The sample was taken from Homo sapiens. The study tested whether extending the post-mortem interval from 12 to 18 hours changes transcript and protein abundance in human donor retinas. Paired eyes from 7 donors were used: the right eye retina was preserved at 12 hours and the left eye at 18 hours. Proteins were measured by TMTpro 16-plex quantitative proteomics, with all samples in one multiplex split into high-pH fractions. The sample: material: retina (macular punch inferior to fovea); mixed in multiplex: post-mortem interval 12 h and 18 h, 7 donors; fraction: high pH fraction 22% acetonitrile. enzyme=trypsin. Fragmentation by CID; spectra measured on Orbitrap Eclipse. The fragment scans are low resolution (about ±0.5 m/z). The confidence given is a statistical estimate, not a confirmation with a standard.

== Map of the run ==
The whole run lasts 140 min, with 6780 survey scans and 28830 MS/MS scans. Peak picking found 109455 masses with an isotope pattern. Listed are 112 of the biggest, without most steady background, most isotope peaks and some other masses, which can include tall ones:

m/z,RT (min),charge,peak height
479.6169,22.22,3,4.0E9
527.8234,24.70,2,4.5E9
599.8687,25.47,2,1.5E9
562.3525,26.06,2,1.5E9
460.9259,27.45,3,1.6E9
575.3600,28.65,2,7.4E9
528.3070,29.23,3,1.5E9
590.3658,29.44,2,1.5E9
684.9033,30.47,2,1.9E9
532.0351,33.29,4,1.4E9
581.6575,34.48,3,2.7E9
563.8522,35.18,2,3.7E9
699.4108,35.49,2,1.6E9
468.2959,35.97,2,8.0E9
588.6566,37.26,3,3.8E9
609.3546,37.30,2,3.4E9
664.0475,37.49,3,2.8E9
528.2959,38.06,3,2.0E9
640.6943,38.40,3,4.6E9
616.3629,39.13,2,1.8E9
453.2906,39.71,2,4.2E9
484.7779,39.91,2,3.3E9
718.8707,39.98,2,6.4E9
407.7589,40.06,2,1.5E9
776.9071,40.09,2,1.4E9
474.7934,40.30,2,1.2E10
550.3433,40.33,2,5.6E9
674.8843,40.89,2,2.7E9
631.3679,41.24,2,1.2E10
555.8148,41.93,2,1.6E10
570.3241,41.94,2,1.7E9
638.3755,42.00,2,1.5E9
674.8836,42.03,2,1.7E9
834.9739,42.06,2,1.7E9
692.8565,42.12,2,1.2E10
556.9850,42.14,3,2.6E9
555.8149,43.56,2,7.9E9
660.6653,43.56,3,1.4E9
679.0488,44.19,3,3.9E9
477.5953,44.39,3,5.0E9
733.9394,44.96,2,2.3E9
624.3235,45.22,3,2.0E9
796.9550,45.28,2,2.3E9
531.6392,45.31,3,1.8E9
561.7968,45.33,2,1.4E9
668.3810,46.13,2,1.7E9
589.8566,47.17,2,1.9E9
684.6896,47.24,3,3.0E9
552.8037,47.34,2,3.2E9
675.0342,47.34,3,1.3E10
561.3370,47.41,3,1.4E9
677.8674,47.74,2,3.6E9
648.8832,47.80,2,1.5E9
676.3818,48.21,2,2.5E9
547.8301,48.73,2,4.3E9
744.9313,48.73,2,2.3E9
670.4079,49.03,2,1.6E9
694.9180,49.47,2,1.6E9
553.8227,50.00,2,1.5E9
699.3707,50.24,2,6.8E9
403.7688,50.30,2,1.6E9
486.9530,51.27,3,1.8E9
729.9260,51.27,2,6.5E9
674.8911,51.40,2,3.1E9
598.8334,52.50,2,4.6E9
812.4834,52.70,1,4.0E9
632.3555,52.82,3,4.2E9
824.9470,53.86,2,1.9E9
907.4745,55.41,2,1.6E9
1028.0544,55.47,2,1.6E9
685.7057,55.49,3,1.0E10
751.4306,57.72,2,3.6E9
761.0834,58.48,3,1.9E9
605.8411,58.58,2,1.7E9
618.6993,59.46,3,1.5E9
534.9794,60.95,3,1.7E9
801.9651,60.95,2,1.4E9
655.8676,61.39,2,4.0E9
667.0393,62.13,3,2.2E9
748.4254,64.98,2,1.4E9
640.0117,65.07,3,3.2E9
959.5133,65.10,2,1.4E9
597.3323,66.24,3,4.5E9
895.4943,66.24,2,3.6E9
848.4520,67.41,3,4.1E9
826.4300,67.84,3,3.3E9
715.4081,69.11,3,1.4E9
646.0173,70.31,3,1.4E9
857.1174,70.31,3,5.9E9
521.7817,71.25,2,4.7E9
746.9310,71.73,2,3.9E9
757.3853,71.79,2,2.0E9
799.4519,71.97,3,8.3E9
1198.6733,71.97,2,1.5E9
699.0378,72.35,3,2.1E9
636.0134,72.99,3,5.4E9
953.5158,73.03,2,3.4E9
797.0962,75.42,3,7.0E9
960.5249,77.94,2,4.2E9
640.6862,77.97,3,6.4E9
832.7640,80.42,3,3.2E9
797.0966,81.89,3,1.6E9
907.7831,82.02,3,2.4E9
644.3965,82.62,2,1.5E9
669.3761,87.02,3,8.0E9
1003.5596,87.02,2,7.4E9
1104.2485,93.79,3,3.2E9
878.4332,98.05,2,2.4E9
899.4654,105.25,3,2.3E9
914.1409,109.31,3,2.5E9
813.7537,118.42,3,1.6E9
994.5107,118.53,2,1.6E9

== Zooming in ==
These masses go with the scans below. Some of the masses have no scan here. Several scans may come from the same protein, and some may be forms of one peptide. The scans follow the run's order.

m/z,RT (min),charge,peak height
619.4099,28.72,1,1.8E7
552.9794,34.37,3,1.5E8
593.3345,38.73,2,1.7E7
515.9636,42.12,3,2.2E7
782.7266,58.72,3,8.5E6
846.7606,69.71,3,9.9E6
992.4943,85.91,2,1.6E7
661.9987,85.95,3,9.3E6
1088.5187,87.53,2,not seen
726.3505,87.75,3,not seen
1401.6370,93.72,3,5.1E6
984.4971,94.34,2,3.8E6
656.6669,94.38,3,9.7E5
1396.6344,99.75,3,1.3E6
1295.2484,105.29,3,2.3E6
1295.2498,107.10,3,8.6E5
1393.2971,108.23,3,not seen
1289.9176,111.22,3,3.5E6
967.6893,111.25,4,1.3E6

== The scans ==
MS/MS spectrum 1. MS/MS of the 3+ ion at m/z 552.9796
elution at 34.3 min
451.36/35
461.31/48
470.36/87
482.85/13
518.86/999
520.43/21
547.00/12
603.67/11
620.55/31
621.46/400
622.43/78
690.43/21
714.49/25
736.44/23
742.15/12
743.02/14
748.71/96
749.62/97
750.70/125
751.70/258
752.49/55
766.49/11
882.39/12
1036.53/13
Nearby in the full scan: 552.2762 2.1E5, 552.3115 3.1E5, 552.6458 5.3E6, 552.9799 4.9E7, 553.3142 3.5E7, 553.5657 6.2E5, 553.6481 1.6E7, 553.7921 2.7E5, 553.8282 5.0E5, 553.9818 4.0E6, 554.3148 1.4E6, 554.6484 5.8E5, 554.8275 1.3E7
Best hit: (tmtpro)-AMREEN(deam)GLK(tmtpro)
Assignment confidence: 0.98
Other candidates: none found
Assigned peaks: 518.86 b6^2; 621.46 y3; 622.43 y3+i; 461.31 b5^2; 451.36 y1; 736.44 y4; 1036.53 b6

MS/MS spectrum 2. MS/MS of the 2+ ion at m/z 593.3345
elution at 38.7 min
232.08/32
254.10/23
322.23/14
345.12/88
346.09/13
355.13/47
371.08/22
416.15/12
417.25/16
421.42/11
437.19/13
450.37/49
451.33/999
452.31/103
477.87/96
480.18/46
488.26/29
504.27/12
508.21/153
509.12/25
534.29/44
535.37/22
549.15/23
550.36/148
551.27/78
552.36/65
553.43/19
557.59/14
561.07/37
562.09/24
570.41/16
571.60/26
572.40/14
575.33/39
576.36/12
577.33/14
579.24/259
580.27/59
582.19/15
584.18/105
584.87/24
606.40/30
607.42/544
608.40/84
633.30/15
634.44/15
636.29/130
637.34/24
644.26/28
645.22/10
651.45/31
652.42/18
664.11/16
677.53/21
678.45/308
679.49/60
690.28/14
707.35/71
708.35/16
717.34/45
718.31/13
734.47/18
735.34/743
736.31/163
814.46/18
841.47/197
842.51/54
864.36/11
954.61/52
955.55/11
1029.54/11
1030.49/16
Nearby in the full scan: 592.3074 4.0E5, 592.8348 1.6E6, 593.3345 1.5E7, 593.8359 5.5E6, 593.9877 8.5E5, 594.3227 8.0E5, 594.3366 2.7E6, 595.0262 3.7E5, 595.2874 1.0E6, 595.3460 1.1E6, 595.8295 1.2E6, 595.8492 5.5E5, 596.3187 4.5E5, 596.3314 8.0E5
Best hit: AC(cam)LYAGVK(tmtpro)
Assignment confidence: 0.99
Other candidates: none found
Assigned peaks: 451.33 y1; 735.34 b7; 607.42 y3; 678.45 y4; 579.24 b5; 841.47 y5; 736.31 b7+i; 508.21 b4; 550.36 y2; 636.29 b6; 584.18 precursor-H2O^2; 452.31 y1+i; 477.87 y6^2; 345.12 b3; 608.40 y3+i; 707.35 a7; 679.49 y4+i; 580.27 b5+i; 842.51 y5+i; 954.61 y6; 480.18 a4; 717.34 b7-H2O; 232.08 b2; 509.12 b4+i; 637.34 b6+i; 718.31 b7-H2O+i; 955.55 y6+i

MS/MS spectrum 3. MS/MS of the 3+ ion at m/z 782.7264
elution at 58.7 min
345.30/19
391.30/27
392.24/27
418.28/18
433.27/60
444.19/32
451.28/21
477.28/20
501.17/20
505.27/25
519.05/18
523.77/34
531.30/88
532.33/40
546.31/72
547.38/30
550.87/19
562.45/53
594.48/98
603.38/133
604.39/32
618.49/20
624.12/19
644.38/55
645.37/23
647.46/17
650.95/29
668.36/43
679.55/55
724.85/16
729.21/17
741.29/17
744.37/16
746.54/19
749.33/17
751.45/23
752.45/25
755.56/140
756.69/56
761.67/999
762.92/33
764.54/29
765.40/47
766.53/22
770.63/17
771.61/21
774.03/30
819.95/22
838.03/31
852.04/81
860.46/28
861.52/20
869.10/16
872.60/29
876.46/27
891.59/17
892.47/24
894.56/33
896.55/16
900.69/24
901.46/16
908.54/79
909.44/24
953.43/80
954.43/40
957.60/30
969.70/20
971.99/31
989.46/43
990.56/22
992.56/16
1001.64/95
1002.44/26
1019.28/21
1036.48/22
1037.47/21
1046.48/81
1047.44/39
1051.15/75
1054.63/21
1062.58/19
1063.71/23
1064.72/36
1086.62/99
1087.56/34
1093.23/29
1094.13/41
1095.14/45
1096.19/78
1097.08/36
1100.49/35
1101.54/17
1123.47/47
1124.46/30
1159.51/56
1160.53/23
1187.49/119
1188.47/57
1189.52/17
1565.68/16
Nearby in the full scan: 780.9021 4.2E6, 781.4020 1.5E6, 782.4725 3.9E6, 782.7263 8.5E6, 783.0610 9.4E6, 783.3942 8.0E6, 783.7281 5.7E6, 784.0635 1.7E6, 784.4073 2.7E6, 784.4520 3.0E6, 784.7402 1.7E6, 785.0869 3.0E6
Best hit: (tmtpro)-QIGPC(cam)EGISM(ox)GDHLWVAR
Assignment confidence: 0.99
Other candidates: none found
Assigned peaks: 603.38 b3; 1187.49 y10; 1086.62 b17^2; 594.48 y10^2; 1001.64 b15^2; 531.30 y4; 1046.48 b7; 852.04 b13^2; 953.43 y8; 908.54 b14^2; 1051.15 b16^2; 546.31 b2; 433.27 b1; 1188.47 y10+i; 1159.51 b8; 644.38 y5; 989.46 b6; 532.33 y4+i; 954.43 y8+i; 1047.44 b7+i; 1100.49 y9; 604.39 b3+i; 957.60 y17^2; 547.38 b2+i; 650.95 y11^2; 860.46 b5; 645.37 y5+i; 1160.53 b8+i; 990.56 b6+i; 861.52 b5+i; 1101.54 y9+i; 1565.68 b12

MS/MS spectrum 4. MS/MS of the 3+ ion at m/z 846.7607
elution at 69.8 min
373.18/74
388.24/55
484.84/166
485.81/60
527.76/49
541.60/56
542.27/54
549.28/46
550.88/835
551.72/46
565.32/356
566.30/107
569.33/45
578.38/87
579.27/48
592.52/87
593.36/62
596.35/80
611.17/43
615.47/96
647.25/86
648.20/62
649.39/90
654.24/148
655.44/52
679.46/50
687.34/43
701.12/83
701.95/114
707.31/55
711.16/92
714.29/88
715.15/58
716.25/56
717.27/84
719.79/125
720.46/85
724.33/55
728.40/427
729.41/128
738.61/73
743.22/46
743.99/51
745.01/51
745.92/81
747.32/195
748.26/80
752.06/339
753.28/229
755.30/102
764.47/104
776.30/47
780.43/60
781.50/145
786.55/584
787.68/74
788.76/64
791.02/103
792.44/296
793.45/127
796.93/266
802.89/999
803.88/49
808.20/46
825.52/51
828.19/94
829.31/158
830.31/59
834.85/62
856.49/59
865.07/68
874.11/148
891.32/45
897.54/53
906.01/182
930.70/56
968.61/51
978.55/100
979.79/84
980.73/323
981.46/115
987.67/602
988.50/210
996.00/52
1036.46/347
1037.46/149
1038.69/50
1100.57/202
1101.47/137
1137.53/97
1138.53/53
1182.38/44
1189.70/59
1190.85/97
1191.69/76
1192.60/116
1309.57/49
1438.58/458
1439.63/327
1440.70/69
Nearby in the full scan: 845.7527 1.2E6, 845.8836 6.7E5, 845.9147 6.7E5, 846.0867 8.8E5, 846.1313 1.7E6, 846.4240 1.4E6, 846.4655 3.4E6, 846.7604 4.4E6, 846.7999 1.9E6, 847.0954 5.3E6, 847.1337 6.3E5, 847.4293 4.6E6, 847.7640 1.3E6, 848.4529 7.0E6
Best hit: (tmtpro)-TC(cam)LLN(deam)ETGDEPFQYK(tmtpro)N
Assignment confidence: 0.98
Other candidates: none found
Assigned peaks: 550.88 y6^2; 987.67 b14^2; 1438.58 b10; 728.40 y3; 565.32 y2; 1036.46 b6; 752.06 y10^2; 1439.63 b10+i; 792.44 b4; 1100.57 y6; 906.01 b13^2; 1037.46 b6+i; 874.11 y12^2; 1101.47 y6+i; 729.41 y3+i; 793.45 b4+i; 719.79 b10^2; 764.47 a4; 1137.53 b7; 615.47 y7^2; 856.49 y4; 1138.53 b7+i; 679.46 b3; 1309.57 b9

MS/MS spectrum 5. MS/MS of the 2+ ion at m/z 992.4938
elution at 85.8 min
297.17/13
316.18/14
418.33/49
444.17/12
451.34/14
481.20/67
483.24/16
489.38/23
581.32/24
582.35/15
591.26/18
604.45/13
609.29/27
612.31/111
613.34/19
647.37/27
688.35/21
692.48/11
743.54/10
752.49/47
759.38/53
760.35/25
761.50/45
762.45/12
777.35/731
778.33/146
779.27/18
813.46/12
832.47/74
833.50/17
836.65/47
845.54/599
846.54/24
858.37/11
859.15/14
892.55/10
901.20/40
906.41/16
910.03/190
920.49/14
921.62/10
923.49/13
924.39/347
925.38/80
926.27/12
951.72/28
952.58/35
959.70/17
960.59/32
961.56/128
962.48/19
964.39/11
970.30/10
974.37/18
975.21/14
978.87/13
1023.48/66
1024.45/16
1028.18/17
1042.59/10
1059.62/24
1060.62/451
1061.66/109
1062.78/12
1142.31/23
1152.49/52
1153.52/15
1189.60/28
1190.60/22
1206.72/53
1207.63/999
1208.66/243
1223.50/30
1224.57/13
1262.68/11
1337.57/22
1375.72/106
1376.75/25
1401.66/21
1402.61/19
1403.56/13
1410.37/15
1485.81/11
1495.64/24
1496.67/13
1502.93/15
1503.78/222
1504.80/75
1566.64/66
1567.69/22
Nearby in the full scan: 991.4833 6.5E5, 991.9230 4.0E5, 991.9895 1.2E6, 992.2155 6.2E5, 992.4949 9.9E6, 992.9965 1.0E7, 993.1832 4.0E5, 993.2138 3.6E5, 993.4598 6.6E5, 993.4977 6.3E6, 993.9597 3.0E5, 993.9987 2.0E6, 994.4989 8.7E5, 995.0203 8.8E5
Best hit: (tmtpro)-IAGTNAEVM(ox)PAQWEF
Assignment confidence: 0.99
Other candidates: none found
Assigned peaks: 1207.63 b9; 777.35 y6; 1060.62 b8; 924.39 y7; 1208.66 b9+i; 1503.78 b12; 778.33 y6+i; 961.56 b7; 1061.66 b8+i; 1375.72 b11; 925.38 y7+i; 1504.80 b12+i; 832.47 b6; 481.20 y3; 1023.48 y8; 1566.64 y14; 759.38 y6-H2O; 1152.49 y9; 418.33 b1; 761.50 b5; 1223.50 y10; 1189.60 b9-H2O; 609.29 y4; 647.37 b4; 1376.75 b11+i; 1495.64 y13; 489.38 b2; 1567.69 y14+i; 1337.57 y11; 962.48 b7+i; 833.50 b6+i; 1024.45 y8+i; 1153.52 y9+i; 1496.67 y13+i; 1224.57 y10+i; 762.45 b5+i

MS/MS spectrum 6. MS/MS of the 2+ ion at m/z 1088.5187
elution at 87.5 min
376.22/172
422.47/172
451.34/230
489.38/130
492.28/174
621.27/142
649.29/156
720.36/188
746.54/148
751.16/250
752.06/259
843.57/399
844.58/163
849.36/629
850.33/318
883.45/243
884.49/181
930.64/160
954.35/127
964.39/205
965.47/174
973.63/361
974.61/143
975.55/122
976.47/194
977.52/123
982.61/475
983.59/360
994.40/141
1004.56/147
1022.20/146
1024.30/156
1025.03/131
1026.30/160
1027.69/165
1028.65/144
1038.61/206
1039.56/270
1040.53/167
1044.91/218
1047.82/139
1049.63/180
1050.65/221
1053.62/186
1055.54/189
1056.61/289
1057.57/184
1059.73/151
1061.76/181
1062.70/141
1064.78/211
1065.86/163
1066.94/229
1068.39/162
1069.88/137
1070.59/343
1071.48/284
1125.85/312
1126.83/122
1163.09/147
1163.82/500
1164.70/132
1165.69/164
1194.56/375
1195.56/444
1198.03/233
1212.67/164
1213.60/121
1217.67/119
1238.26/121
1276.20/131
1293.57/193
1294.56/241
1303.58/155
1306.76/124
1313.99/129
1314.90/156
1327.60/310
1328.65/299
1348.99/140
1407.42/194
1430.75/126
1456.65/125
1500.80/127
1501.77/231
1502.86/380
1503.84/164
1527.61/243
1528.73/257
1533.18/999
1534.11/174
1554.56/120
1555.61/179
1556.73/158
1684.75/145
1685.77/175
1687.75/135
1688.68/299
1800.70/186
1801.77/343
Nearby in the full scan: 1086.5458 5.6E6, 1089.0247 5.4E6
Best hit: (tmtpro)-ALC(cam)SFVTEDEVEWMR
Assignment confidence: 0.99
Other candidates: none found
Assigned peaks: 849.36 y6; 982.61 b6; 1194.56 y9; 983.59 b6+i; 850.33 y6+i; 1327.60 b9; 1328.65 b9+i; 1528.73 y12+i; 883.45 b5; 1527.61 y12; 964.39 y7; 1293.57 y10; 1055.54 a7; 720.36 y5; 1800.70 y14; 1685.77 b12+i; 492.28 y3; 376.22 b1; 1212.67 b8; 649.29 b3; 1684.75 b12; 621.27 y4; 1687.75 y13; 489.38 b2; 1456.65 b10; 1213.60 b8+i

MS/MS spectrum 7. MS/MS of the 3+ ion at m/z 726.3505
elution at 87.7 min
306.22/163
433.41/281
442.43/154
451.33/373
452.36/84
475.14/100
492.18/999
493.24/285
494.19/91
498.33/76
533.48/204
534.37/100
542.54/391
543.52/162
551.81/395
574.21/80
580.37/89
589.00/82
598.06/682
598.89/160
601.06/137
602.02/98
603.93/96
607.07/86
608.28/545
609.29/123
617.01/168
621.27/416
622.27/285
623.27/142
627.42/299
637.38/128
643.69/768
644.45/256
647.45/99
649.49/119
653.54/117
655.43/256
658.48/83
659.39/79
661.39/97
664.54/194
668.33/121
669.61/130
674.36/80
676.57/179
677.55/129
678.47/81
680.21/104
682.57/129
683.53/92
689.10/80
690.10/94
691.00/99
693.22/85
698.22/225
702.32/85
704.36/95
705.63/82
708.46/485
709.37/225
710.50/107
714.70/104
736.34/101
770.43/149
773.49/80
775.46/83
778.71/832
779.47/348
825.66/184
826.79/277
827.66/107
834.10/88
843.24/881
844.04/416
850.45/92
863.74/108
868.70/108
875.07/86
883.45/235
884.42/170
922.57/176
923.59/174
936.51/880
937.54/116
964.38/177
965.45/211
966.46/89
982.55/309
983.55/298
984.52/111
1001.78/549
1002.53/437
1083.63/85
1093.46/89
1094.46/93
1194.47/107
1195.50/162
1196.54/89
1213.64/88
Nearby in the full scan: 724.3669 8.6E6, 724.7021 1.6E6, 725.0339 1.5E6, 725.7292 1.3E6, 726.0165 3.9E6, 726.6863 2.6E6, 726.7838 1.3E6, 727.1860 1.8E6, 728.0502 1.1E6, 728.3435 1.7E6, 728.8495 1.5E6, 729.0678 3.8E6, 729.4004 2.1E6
Best hit: (tmtpro)-ALC(cam)SFVTEDEVEWMR selected as M+1
Assignment confidence: 0.99
Other candidates: none found
Assigned peaks: 492.18 y3; 843.24 b12^2; 778.71 b11^2; 598.06 y9^2 or b8-H2O^2; 1001.78 b14^2; 621.27 y4; 542.54 b7^2; 982.55 b6; 493.24 y3+i; 883.45 b5; 664.54 b9^2; 964.38 y7; 884.42 b5+i; 306.22 y2; 649.49 b3; 1194.47 y9; 736.34 b4; 647.45 y10^2; 1093.46 y8; 607.07 b8^2; 1083.63 b7

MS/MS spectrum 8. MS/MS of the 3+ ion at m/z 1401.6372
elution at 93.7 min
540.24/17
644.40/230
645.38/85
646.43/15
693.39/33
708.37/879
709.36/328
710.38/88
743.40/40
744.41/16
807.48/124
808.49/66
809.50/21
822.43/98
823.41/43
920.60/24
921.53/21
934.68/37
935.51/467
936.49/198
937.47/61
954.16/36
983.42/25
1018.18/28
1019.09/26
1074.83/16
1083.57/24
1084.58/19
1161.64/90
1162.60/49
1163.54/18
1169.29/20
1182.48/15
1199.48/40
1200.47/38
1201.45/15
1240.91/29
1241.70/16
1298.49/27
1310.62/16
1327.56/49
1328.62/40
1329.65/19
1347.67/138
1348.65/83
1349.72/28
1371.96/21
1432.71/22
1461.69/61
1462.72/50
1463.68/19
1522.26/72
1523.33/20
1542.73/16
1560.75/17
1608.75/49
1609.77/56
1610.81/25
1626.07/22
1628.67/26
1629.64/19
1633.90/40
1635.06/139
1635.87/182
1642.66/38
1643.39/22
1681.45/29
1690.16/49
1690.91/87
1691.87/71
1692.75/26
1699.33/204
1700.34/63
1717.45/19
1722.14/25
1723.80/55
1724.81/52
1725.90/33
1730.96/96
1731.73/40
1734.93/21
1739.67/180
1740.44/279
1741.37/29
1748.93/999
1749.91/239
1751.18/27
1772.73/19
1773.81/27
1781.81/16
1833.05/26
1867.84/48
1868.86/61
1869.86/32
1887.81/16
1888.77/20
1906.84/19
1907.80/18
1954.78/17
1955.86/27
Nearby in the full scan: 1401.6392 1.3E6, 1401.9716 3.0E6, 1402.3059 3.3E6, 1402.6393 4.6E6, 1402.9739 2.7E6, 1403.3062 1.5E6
Best hit: (tmtpro)-C(cam)VEELPEWNFDGSSTLQSEGSNSDM(ox)YLVPAAM(ox)FR
Assignment confidence: 0.99
Other candidates: none found
Assigned peaks: 708.37 y6; 935.51 b5; 709.36 y6+i; 936.49 b5+i; 1739.67 b28-H2O^2 or b28-NH3^2; 1635.06 y29^2; 1347.67 b8; 807.48 y7; 822.43 b4; 1161.64 b7; 1690.91 y15; 1348.65 b8+i; 1691.87 y15+i; 808.49 y7+i; 1461.69 b9; 1868.86 b13+i; 1609.77 b10+i; 1723.80 b11; 1724.81 b11+i; 1462.72 b9+i; 1327.56 y11-H2O; 1608.75 b10; 1162.60 b7+i; 1867.84 b13; 823.41 b4+i; 954.16 y17^2; 693.39 b3; 1018.18 y18^2; 920.60 y8; 1083.57 y9; 1432.71 y12; 1906.84 y17; 1084.58 y9+i; 1907.80 y17+i

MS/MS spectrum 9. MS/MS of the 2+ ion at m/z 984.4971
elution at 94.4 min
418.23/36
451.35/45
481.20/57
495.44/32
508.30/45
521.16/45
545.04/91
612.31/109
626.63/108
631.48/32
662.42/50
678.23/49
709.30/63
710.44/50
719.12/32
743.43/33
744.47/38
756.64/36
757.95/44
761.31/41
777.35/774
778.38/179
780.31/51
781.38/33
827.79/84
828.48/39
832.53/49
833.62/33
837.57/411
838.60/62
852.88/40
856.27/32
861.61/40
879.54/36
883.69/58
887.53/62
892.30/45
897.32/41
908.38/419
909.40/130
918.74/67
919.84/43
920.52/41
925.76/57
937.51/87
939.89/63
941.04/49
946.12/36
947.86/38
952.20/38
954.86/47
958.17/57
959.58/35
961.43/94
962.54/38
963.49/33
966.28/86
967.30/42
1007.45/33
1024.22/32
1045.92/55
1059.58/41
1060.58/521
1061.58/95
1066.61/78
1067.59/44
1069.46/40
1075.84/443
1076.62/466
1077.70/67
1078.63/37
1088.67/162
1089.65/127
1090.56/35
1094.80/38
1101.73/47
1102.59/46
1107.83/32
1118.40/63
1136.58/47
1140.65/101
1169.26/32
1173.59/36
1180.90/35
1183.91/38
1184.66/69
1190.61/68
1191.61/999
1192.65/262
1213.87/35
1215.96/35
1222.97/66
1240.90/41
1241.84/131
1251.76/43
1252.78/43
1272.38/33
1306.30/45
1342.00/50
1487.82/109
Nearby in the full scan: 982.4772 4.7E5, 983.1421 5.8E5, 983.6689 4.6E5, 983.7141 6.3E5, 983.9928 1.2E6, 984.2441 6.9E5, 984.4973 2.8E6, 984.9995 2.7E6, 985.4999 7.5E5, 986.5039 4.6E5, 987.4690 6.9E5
Relative to scan 5, this peptide measures about 15.99 Da lighter. Shared peaks include that scan's b1, b6, b7, b8, y3 and y6. Shifted by that mass: scan 5's b9 to 1191.61, b12 to 1487.82, y7 to 908.38, y8 to 1007.45, y9 to 1136.58.
Best hit: (tmtpro)-IAGTNAEVMPAQWEF
Assignment confidence: 0.99
Other candidates: none found
Assigned peaks: 1191.61 b9; 777.35 y6; 1060.58 b8; 908.38 y7; 1192.65 b9+i; 778.38 y6+i; 909.40 y7+i; 1487.82 b12; 1061.58 b8+i; 961.43 b7; 481.20 y3; 832.53 b6; 1136.58 y9; 744.47 b5-NH3; 962.54 b7+i; 1173.59 b9-H2O; 418.23 b1; 743.43 b5-H2O; 833.62 b6+i; 1007.45 y8

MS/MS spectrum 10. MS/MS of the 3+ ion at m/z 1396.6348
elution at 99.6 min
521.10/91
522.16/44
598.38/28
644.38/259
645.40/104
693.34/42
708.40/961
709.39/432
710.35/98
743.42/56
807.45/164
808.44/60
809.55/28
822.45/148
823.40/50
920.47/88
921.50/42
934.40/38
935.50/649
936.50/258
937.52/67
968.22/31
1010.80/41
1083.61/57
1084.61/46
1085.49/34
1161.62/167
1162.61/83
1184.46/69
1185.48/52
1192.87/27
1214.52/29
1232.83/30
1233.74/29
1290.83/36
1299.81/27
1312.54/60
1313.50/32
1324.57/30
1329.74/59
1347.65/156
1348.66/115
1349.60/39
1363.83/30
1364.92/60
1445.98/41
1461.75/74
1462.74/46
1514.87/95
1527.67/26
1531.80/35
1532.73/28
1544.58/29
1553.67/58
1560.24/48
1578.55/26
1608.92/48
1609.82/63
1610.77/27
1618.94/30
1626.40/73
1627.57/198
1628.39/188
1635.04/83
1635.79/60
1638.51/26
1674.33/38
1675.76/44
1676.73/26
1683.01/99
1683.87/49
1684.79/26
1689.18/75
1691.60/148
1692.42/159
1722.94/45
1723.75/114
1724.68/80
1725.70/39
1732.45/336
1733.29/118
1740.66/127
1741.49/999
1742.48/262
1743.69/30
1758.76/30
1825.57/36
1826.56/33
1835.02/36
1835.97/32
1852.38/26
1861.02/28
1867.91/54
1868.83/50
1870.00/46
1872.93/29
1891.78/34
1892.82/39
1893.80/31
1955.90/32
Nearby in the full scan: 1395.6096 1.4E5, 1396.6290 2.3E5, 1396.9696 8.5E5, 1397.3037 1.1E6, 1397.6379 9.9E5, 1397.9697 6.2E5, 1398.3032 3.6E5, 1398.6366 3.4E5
Against scan 8, the neutral mass is about 15.01 Da lighter. Shared peaks include scan 8's b9, b10, b11, b13, y6, y7, y8 and y9. Moved by the same mass, divided by the ion's charge: scan 8's y15 to 1675.76, y17 to 1891.78, y29^2 to 1627.57.
Best hit: (tmtpro)-C(cam)VEELPEWNFDGSSTLQSEGSN(deam)SDMYLVPAAM(ox)FR
Assignment confidence: 0.75
Other candidates: (tmtpro)-C(cam)VEELPEWNFDGSSTLQSEGSN(deam)SDMYLVP(ox)AAMFR 0.10
The peaks do not settle the modification site.
Assigned peaks for the leading candidate: 708.40 y6; 935.50 b5; 709.39 y6+i; 936.50 b5+i; 1627.57 y29^2; 1161.62 b7; 807.45 y7; 1347.65 b8; 822.45 b4; 1691.60 b27^2; 1740.66 b28^2; 1348.66 b8+i; 1723.75 b11; 920.47 y8; 1162.61 b7+i; 1635.04 b26^2; 1724.68 b11+i; 1461.75 b9; 808.44 y7+i; 1083.61 y9; 1867.91 b13; 1868.83 b13+i; 823.40 b4+i; 1608.92 b10; 1462.74 b9+i; 1084.61 y9+i; 1675.76 y15; 921.50 y8+i; 693.34 b3; 1892.82 y17+i; 1290.83 y24^2; 1531.80 y13; 1891.78 y17; 1532.73 y13+i; 1676.73 y15+i

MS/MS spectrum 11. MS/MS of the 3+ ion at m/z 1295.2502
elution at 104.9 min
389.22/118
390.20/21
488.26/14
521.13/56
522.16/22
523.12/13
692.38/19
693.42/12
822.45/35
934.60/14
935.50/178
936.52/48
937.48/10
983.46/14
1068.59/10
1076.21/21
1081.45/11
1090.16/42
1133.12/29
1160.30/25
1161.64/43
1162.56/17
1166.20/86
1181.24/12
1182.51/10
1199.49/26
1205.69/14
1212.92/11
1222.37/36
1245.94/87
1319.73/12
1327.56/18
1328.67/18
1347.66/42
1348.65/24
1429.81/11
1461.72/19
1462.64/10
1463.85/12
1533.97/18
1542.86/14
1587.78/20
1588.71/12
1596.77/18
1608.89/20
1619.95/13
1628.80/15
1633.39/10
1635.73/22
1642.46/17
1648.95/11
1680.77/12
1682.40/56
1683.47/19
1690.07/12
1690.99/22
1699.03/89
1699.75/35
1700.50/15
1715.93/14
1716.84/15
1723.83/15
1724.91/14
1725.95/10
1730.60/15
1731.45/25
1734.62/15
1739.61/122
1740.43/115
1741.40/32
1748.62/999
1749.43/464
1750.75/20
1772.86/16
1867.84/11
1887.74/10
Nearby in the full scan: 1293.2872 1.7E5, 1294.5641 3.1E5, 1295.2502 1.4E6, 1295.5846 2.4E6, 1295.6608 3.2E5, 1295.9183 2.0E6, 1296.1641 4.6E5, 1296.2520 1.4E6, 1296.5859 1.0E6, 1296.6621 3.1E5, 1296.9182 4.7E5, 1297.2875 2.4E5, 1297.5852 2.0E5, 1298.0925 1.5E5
Against scan 8, this peptide measures about 319.16 Da lighter. The peaks in common include that scan's b4, b5, b7 and b8. Moved by the same mass: that scan's y6 to 389.22 (y4 here), y17 to 1587.78 (y15 here).
Best hit: (tmtpro)-C(cam)VEELPEWNFDGSSTLQSEGSNSDM(ox)YLVPAAM
Assignment confidence: 0.90
Other candidates: none found
Assigned peaks: 1748.62 b28^2; 935.50 b5; 1739.61 b28-H2O^2; 389.22 y4; 1699.03 b27^2; 936.52 b5+i; 1161.64 b7; 1347.66 b8; 822.45 b4; 1348.65 b8+i; 1076.21 b16-H2O^2; 390.20 y4+i; 1587.78 y15; 1162.56 b7+i; 1588.71 y15+i

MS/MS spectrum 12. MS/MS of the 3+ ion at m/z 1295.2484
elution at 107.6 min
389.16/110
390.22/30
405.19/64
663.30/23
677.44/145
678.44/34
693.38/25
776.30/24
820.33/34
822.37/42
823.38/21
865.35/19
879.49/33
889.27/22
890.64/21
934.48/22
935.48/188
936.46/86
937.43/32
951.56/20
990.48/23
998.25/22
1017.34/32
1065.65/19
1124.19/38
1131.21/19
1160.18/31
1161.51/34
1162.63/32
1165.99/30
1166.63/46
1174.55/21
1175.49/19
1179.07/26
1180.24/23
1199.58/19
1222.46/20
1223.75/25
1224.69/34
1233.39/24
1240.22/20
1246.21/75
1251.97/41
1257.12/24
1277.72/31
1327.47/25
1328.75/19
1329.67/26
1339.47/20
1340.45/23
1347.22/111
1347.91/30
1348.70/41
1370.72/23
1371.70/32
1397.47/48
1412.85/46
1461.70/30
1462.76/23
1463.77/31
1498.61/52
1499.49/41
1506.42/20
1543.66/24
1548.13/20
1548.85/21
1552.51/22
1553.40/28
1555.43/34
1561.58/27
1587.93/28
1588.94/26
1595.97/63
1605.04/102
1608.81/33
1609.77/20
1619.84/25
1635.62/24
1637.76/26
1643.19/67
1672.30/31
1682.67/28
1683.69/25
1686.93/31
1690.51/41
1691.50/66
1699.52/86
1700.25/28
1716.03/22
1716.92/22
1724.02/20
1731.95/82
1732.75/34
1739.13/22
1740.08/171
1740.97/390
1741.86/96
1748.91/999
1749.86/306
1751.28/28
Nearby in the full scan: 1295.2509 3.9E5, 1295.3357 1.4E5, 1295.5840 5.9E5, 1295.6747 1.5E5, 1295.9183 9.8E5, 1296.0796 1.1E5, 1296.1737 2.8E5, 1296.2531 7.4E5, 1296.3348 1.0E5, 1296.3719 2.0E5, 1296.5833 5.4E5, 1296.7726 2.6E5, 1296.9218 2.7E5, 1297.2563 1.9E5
The same precursor as scan 11, but 3 min later. A modification may sit on another residue here, which would move the fragments between the two sites. Recurring here: that scan's b4, b5 and b7.
Best hit: (tmtpro)-C(cam)VEELPEWNFDGSSTLQSEGSNSDMYLVPAAM(ox)
Assignment confidence: 0.65
Other candidates: (tmtpro)-C(cam)VEELPEWNFDGSSTLQSEGSNSDMYLVP(ox)AAM 0.20
The peaks do not settle the modification site.
Assigned peaks for the leading candidate: 935.48 b5; 1740.08 b28^2; 677.44 y13-H2O^2; 936.46 b5+i; 405.19 y4; 822.37 b4; 1161.51 b7; 1608.81 b10; 1371.70 y13; 1461.70 b9; 693.38 b3; 1462.76 b9+i; 823.38 b4+i; 1609.77 b10+i

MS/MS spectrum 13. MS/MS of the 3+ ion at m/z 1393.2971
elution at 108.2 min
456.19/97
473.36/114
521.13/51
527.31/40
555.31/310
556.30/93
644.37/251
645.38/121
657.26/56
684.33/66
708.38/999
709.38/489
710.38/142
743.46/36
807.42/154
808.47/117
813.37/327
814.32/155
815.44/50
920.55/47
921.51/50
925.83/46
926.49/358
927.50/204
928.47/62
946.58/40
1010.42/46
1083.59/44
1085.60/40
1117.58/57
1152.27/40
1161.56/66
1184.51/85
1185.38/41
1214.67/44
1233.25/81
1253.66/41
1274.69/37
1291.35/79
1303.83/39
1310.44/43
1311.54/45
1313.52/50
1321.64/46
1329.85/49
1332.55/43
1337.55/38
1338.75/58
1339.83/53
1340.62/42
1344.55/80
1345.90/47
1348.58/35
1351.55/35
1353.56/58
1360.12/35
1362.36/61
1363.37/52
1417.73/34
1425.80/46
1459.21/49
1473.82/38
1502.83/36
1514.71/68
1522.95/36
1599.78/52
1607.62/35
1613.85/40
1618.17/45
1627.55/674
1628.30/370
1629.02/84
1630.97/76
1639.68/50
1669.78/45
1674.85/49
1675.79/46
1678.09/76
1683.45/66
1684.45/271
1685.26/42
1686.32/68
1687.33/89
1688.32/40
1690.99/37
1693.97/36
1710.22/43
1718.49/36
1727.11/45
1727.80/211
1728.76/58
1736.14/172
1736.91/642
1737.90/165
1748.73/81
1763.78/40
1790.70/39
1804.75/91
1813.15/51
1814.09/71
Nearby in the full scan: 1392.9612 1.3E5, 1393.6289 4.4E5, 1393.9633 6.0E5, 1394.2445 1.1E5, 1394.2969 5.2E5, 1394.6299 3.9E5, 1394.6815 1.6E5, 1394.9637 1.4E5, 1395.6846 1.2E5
Relative to scan 8, this peptide measures about 25.02 Da lighter. The peaks in common include that scan's y6, y7, y8 and y9.
Best hit: (tmtpro)-C(triox)VEELPEWNFDGSSTLQSEGSNSDMYLVPAAM(ox)FR
Assignment confidence: 0.75
Other candidates: (tmtpro)-C(triox)VEELPEWNFDGSSTLQSEGSNSDMYLVP(ox)AAMFR 0.15
The peaks do not settle the modification site.
Assigned peaks for the leading candidate: 708.38 y6; 709.38 y6+i; 926.49 b5; 813.37 b4; 555.31 b2; 927.50 b5+i; 1736.14 b28^2; 814.32 b4+i; 807.42 y7; 456.19 b1; 556.30 b2+i; 1686.32 b27^2; 684.33 b3; 1683.45 y30^2; 1338.75 b8; 1339.83 b8+i; 920.55 y8; 1083.59 y9; 1214.67 y10; 527.31 a2

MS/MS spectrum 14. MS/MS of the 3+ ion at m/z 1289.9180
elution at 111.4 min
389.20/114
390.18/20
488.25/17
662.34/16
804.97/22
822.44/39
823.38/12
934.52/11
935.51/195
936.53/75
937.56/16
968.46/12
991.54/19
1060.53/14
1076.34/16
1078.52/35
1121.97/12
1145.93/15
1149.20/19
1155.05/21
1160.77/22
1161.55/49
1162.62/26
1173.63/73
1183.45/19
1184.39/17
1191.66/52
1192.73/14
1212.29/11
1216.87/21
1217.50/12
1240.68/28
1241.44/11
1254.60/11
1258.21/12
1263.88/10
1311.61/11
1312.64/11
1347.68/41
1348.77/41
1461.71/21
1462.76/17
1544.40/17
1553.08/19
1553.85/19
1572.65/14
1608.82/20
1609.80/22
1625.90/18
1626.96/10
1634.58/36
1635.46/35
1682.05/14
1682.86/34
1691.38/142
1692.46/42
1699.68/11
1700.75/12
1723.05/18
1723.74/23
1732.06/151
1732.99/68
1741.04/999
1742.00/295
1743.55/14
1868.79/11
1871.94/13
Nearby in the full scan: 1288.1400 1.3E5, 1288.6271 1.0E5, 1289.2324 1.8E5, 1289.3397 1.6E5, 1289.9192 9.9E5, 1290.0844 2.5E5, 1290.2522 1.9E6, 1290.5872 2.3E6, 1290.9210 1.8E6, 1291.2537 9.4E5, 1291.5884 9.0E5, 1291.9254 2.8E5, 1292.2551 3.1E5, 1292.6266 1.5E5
Against scan 11, the neutral mass is about 16.00 Da lighter. Recurring here: that scan's b4, b5, b7, b8 and y4.
Best hit: (tmtpro)-C(cam)VEELPEWNFDGSSTLQSEGSNSDMYLVPAAM
Assignment confidence: 0.90
Other candidates: none found
Assigned peaks: 935.51 b5; 389.20 y4; 936.53 b5+i; 1161.55 b7; 1347.68 b8; 1348.77 b8+i; 822.44 b4; 1162.62 b7+i; 1723.74 b11; 1609.80 b10+i; 804.97 b10^2; 1461.71 b9; 1608.82 b10; 390.18 y4+i; 1462.76 b9+i; 823.38 b4+i

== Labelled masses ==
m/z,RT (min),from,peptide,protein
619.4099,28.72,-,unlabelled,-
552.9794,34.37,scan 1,(tmtpro)-AMREEN(deam)GLK(tmtpro),GLUL
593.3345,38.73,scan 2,AC(cam)LYAGVK(tmtpro),GLUL
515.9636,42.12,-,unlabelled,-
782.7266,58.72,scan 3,(tmtpro)-QIGPC(cam)EGISM(ox)GDHLWVAR,GLUL
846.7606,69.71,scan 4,(tmtpro)-TC(cam)LLN(deam)ETGDEPFQYK(tmtpro)N,GLUL
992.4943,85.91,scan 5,(tmtpro)-IAGTNAEVM(ox)PAQWEF,GLUL
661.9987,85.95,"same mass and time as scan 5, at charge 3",(tmtpro)-IAGTNAEVM(ox)PAQWEF,GLUL
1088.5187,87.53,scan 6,(tmtpro)-ALC(cam)SFVTEDEVEWMR,MRPS9
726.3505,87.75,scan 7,(tmtpro)-ALC(cam)SFVTEDEVEWMR selected as M+1,MRPS9
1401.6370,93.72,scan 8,(tmtpro)-C(cam)VEELPEWNFDGSSTLQSEGSNSDM(ox)YLVPAAM(ox)FR,GLUL
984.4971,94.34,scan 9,(tmtpro)-IAGTNAEVMPAQWEF,GLUL
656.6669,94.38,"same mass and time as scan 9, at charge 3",(tmtpro)-IAGTNAEVMPAQWEF,GLUL
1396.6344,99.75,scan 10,(tmtpro)-C(cam)VEELPEWNFDGSSTLQSEGSN(deam)SDMYLVPAAM(ox)FR (site uncertain),GLUL
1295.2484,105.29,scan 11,(tmtpro)-C(cam)VEELPEWNFDGSSTLQSEGSNSDM(ox)YLVPAAM,GLUL
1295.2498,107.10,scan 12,(tmtpro)-C(cam)VEELPEWNFDGSSTLQSEGSNSDMYLVPAAM(ox) (site uncertain),GLUL
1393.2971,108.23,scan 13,(tmtpro)-C(triox)VEELPEWNFDGSSTLQSEGSNSDMYLVPAAM(ox)FR (site uncertain),GLUL
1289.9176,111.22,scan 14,(tmtpro)-C(cam)VEELPEWNFDGSSTLQSEGSNSDMYLVPAAM,GLUL
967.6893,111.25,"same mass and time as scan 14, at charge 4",(tmtpro)-C(cam)VEELPEWNFDGSSTLQSEGSNSDMYLVPAAM,GLUL

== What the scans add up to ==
- Scans 1, 2, 3, 4, 5, 8, 9, 10, 11, 12, 13 and 14: 7 peptides of Glutamine synthetase (GLUL, P15104). These scans cover residues 53-86, 182-222, 260-268 and 358-373 of its 373 residues.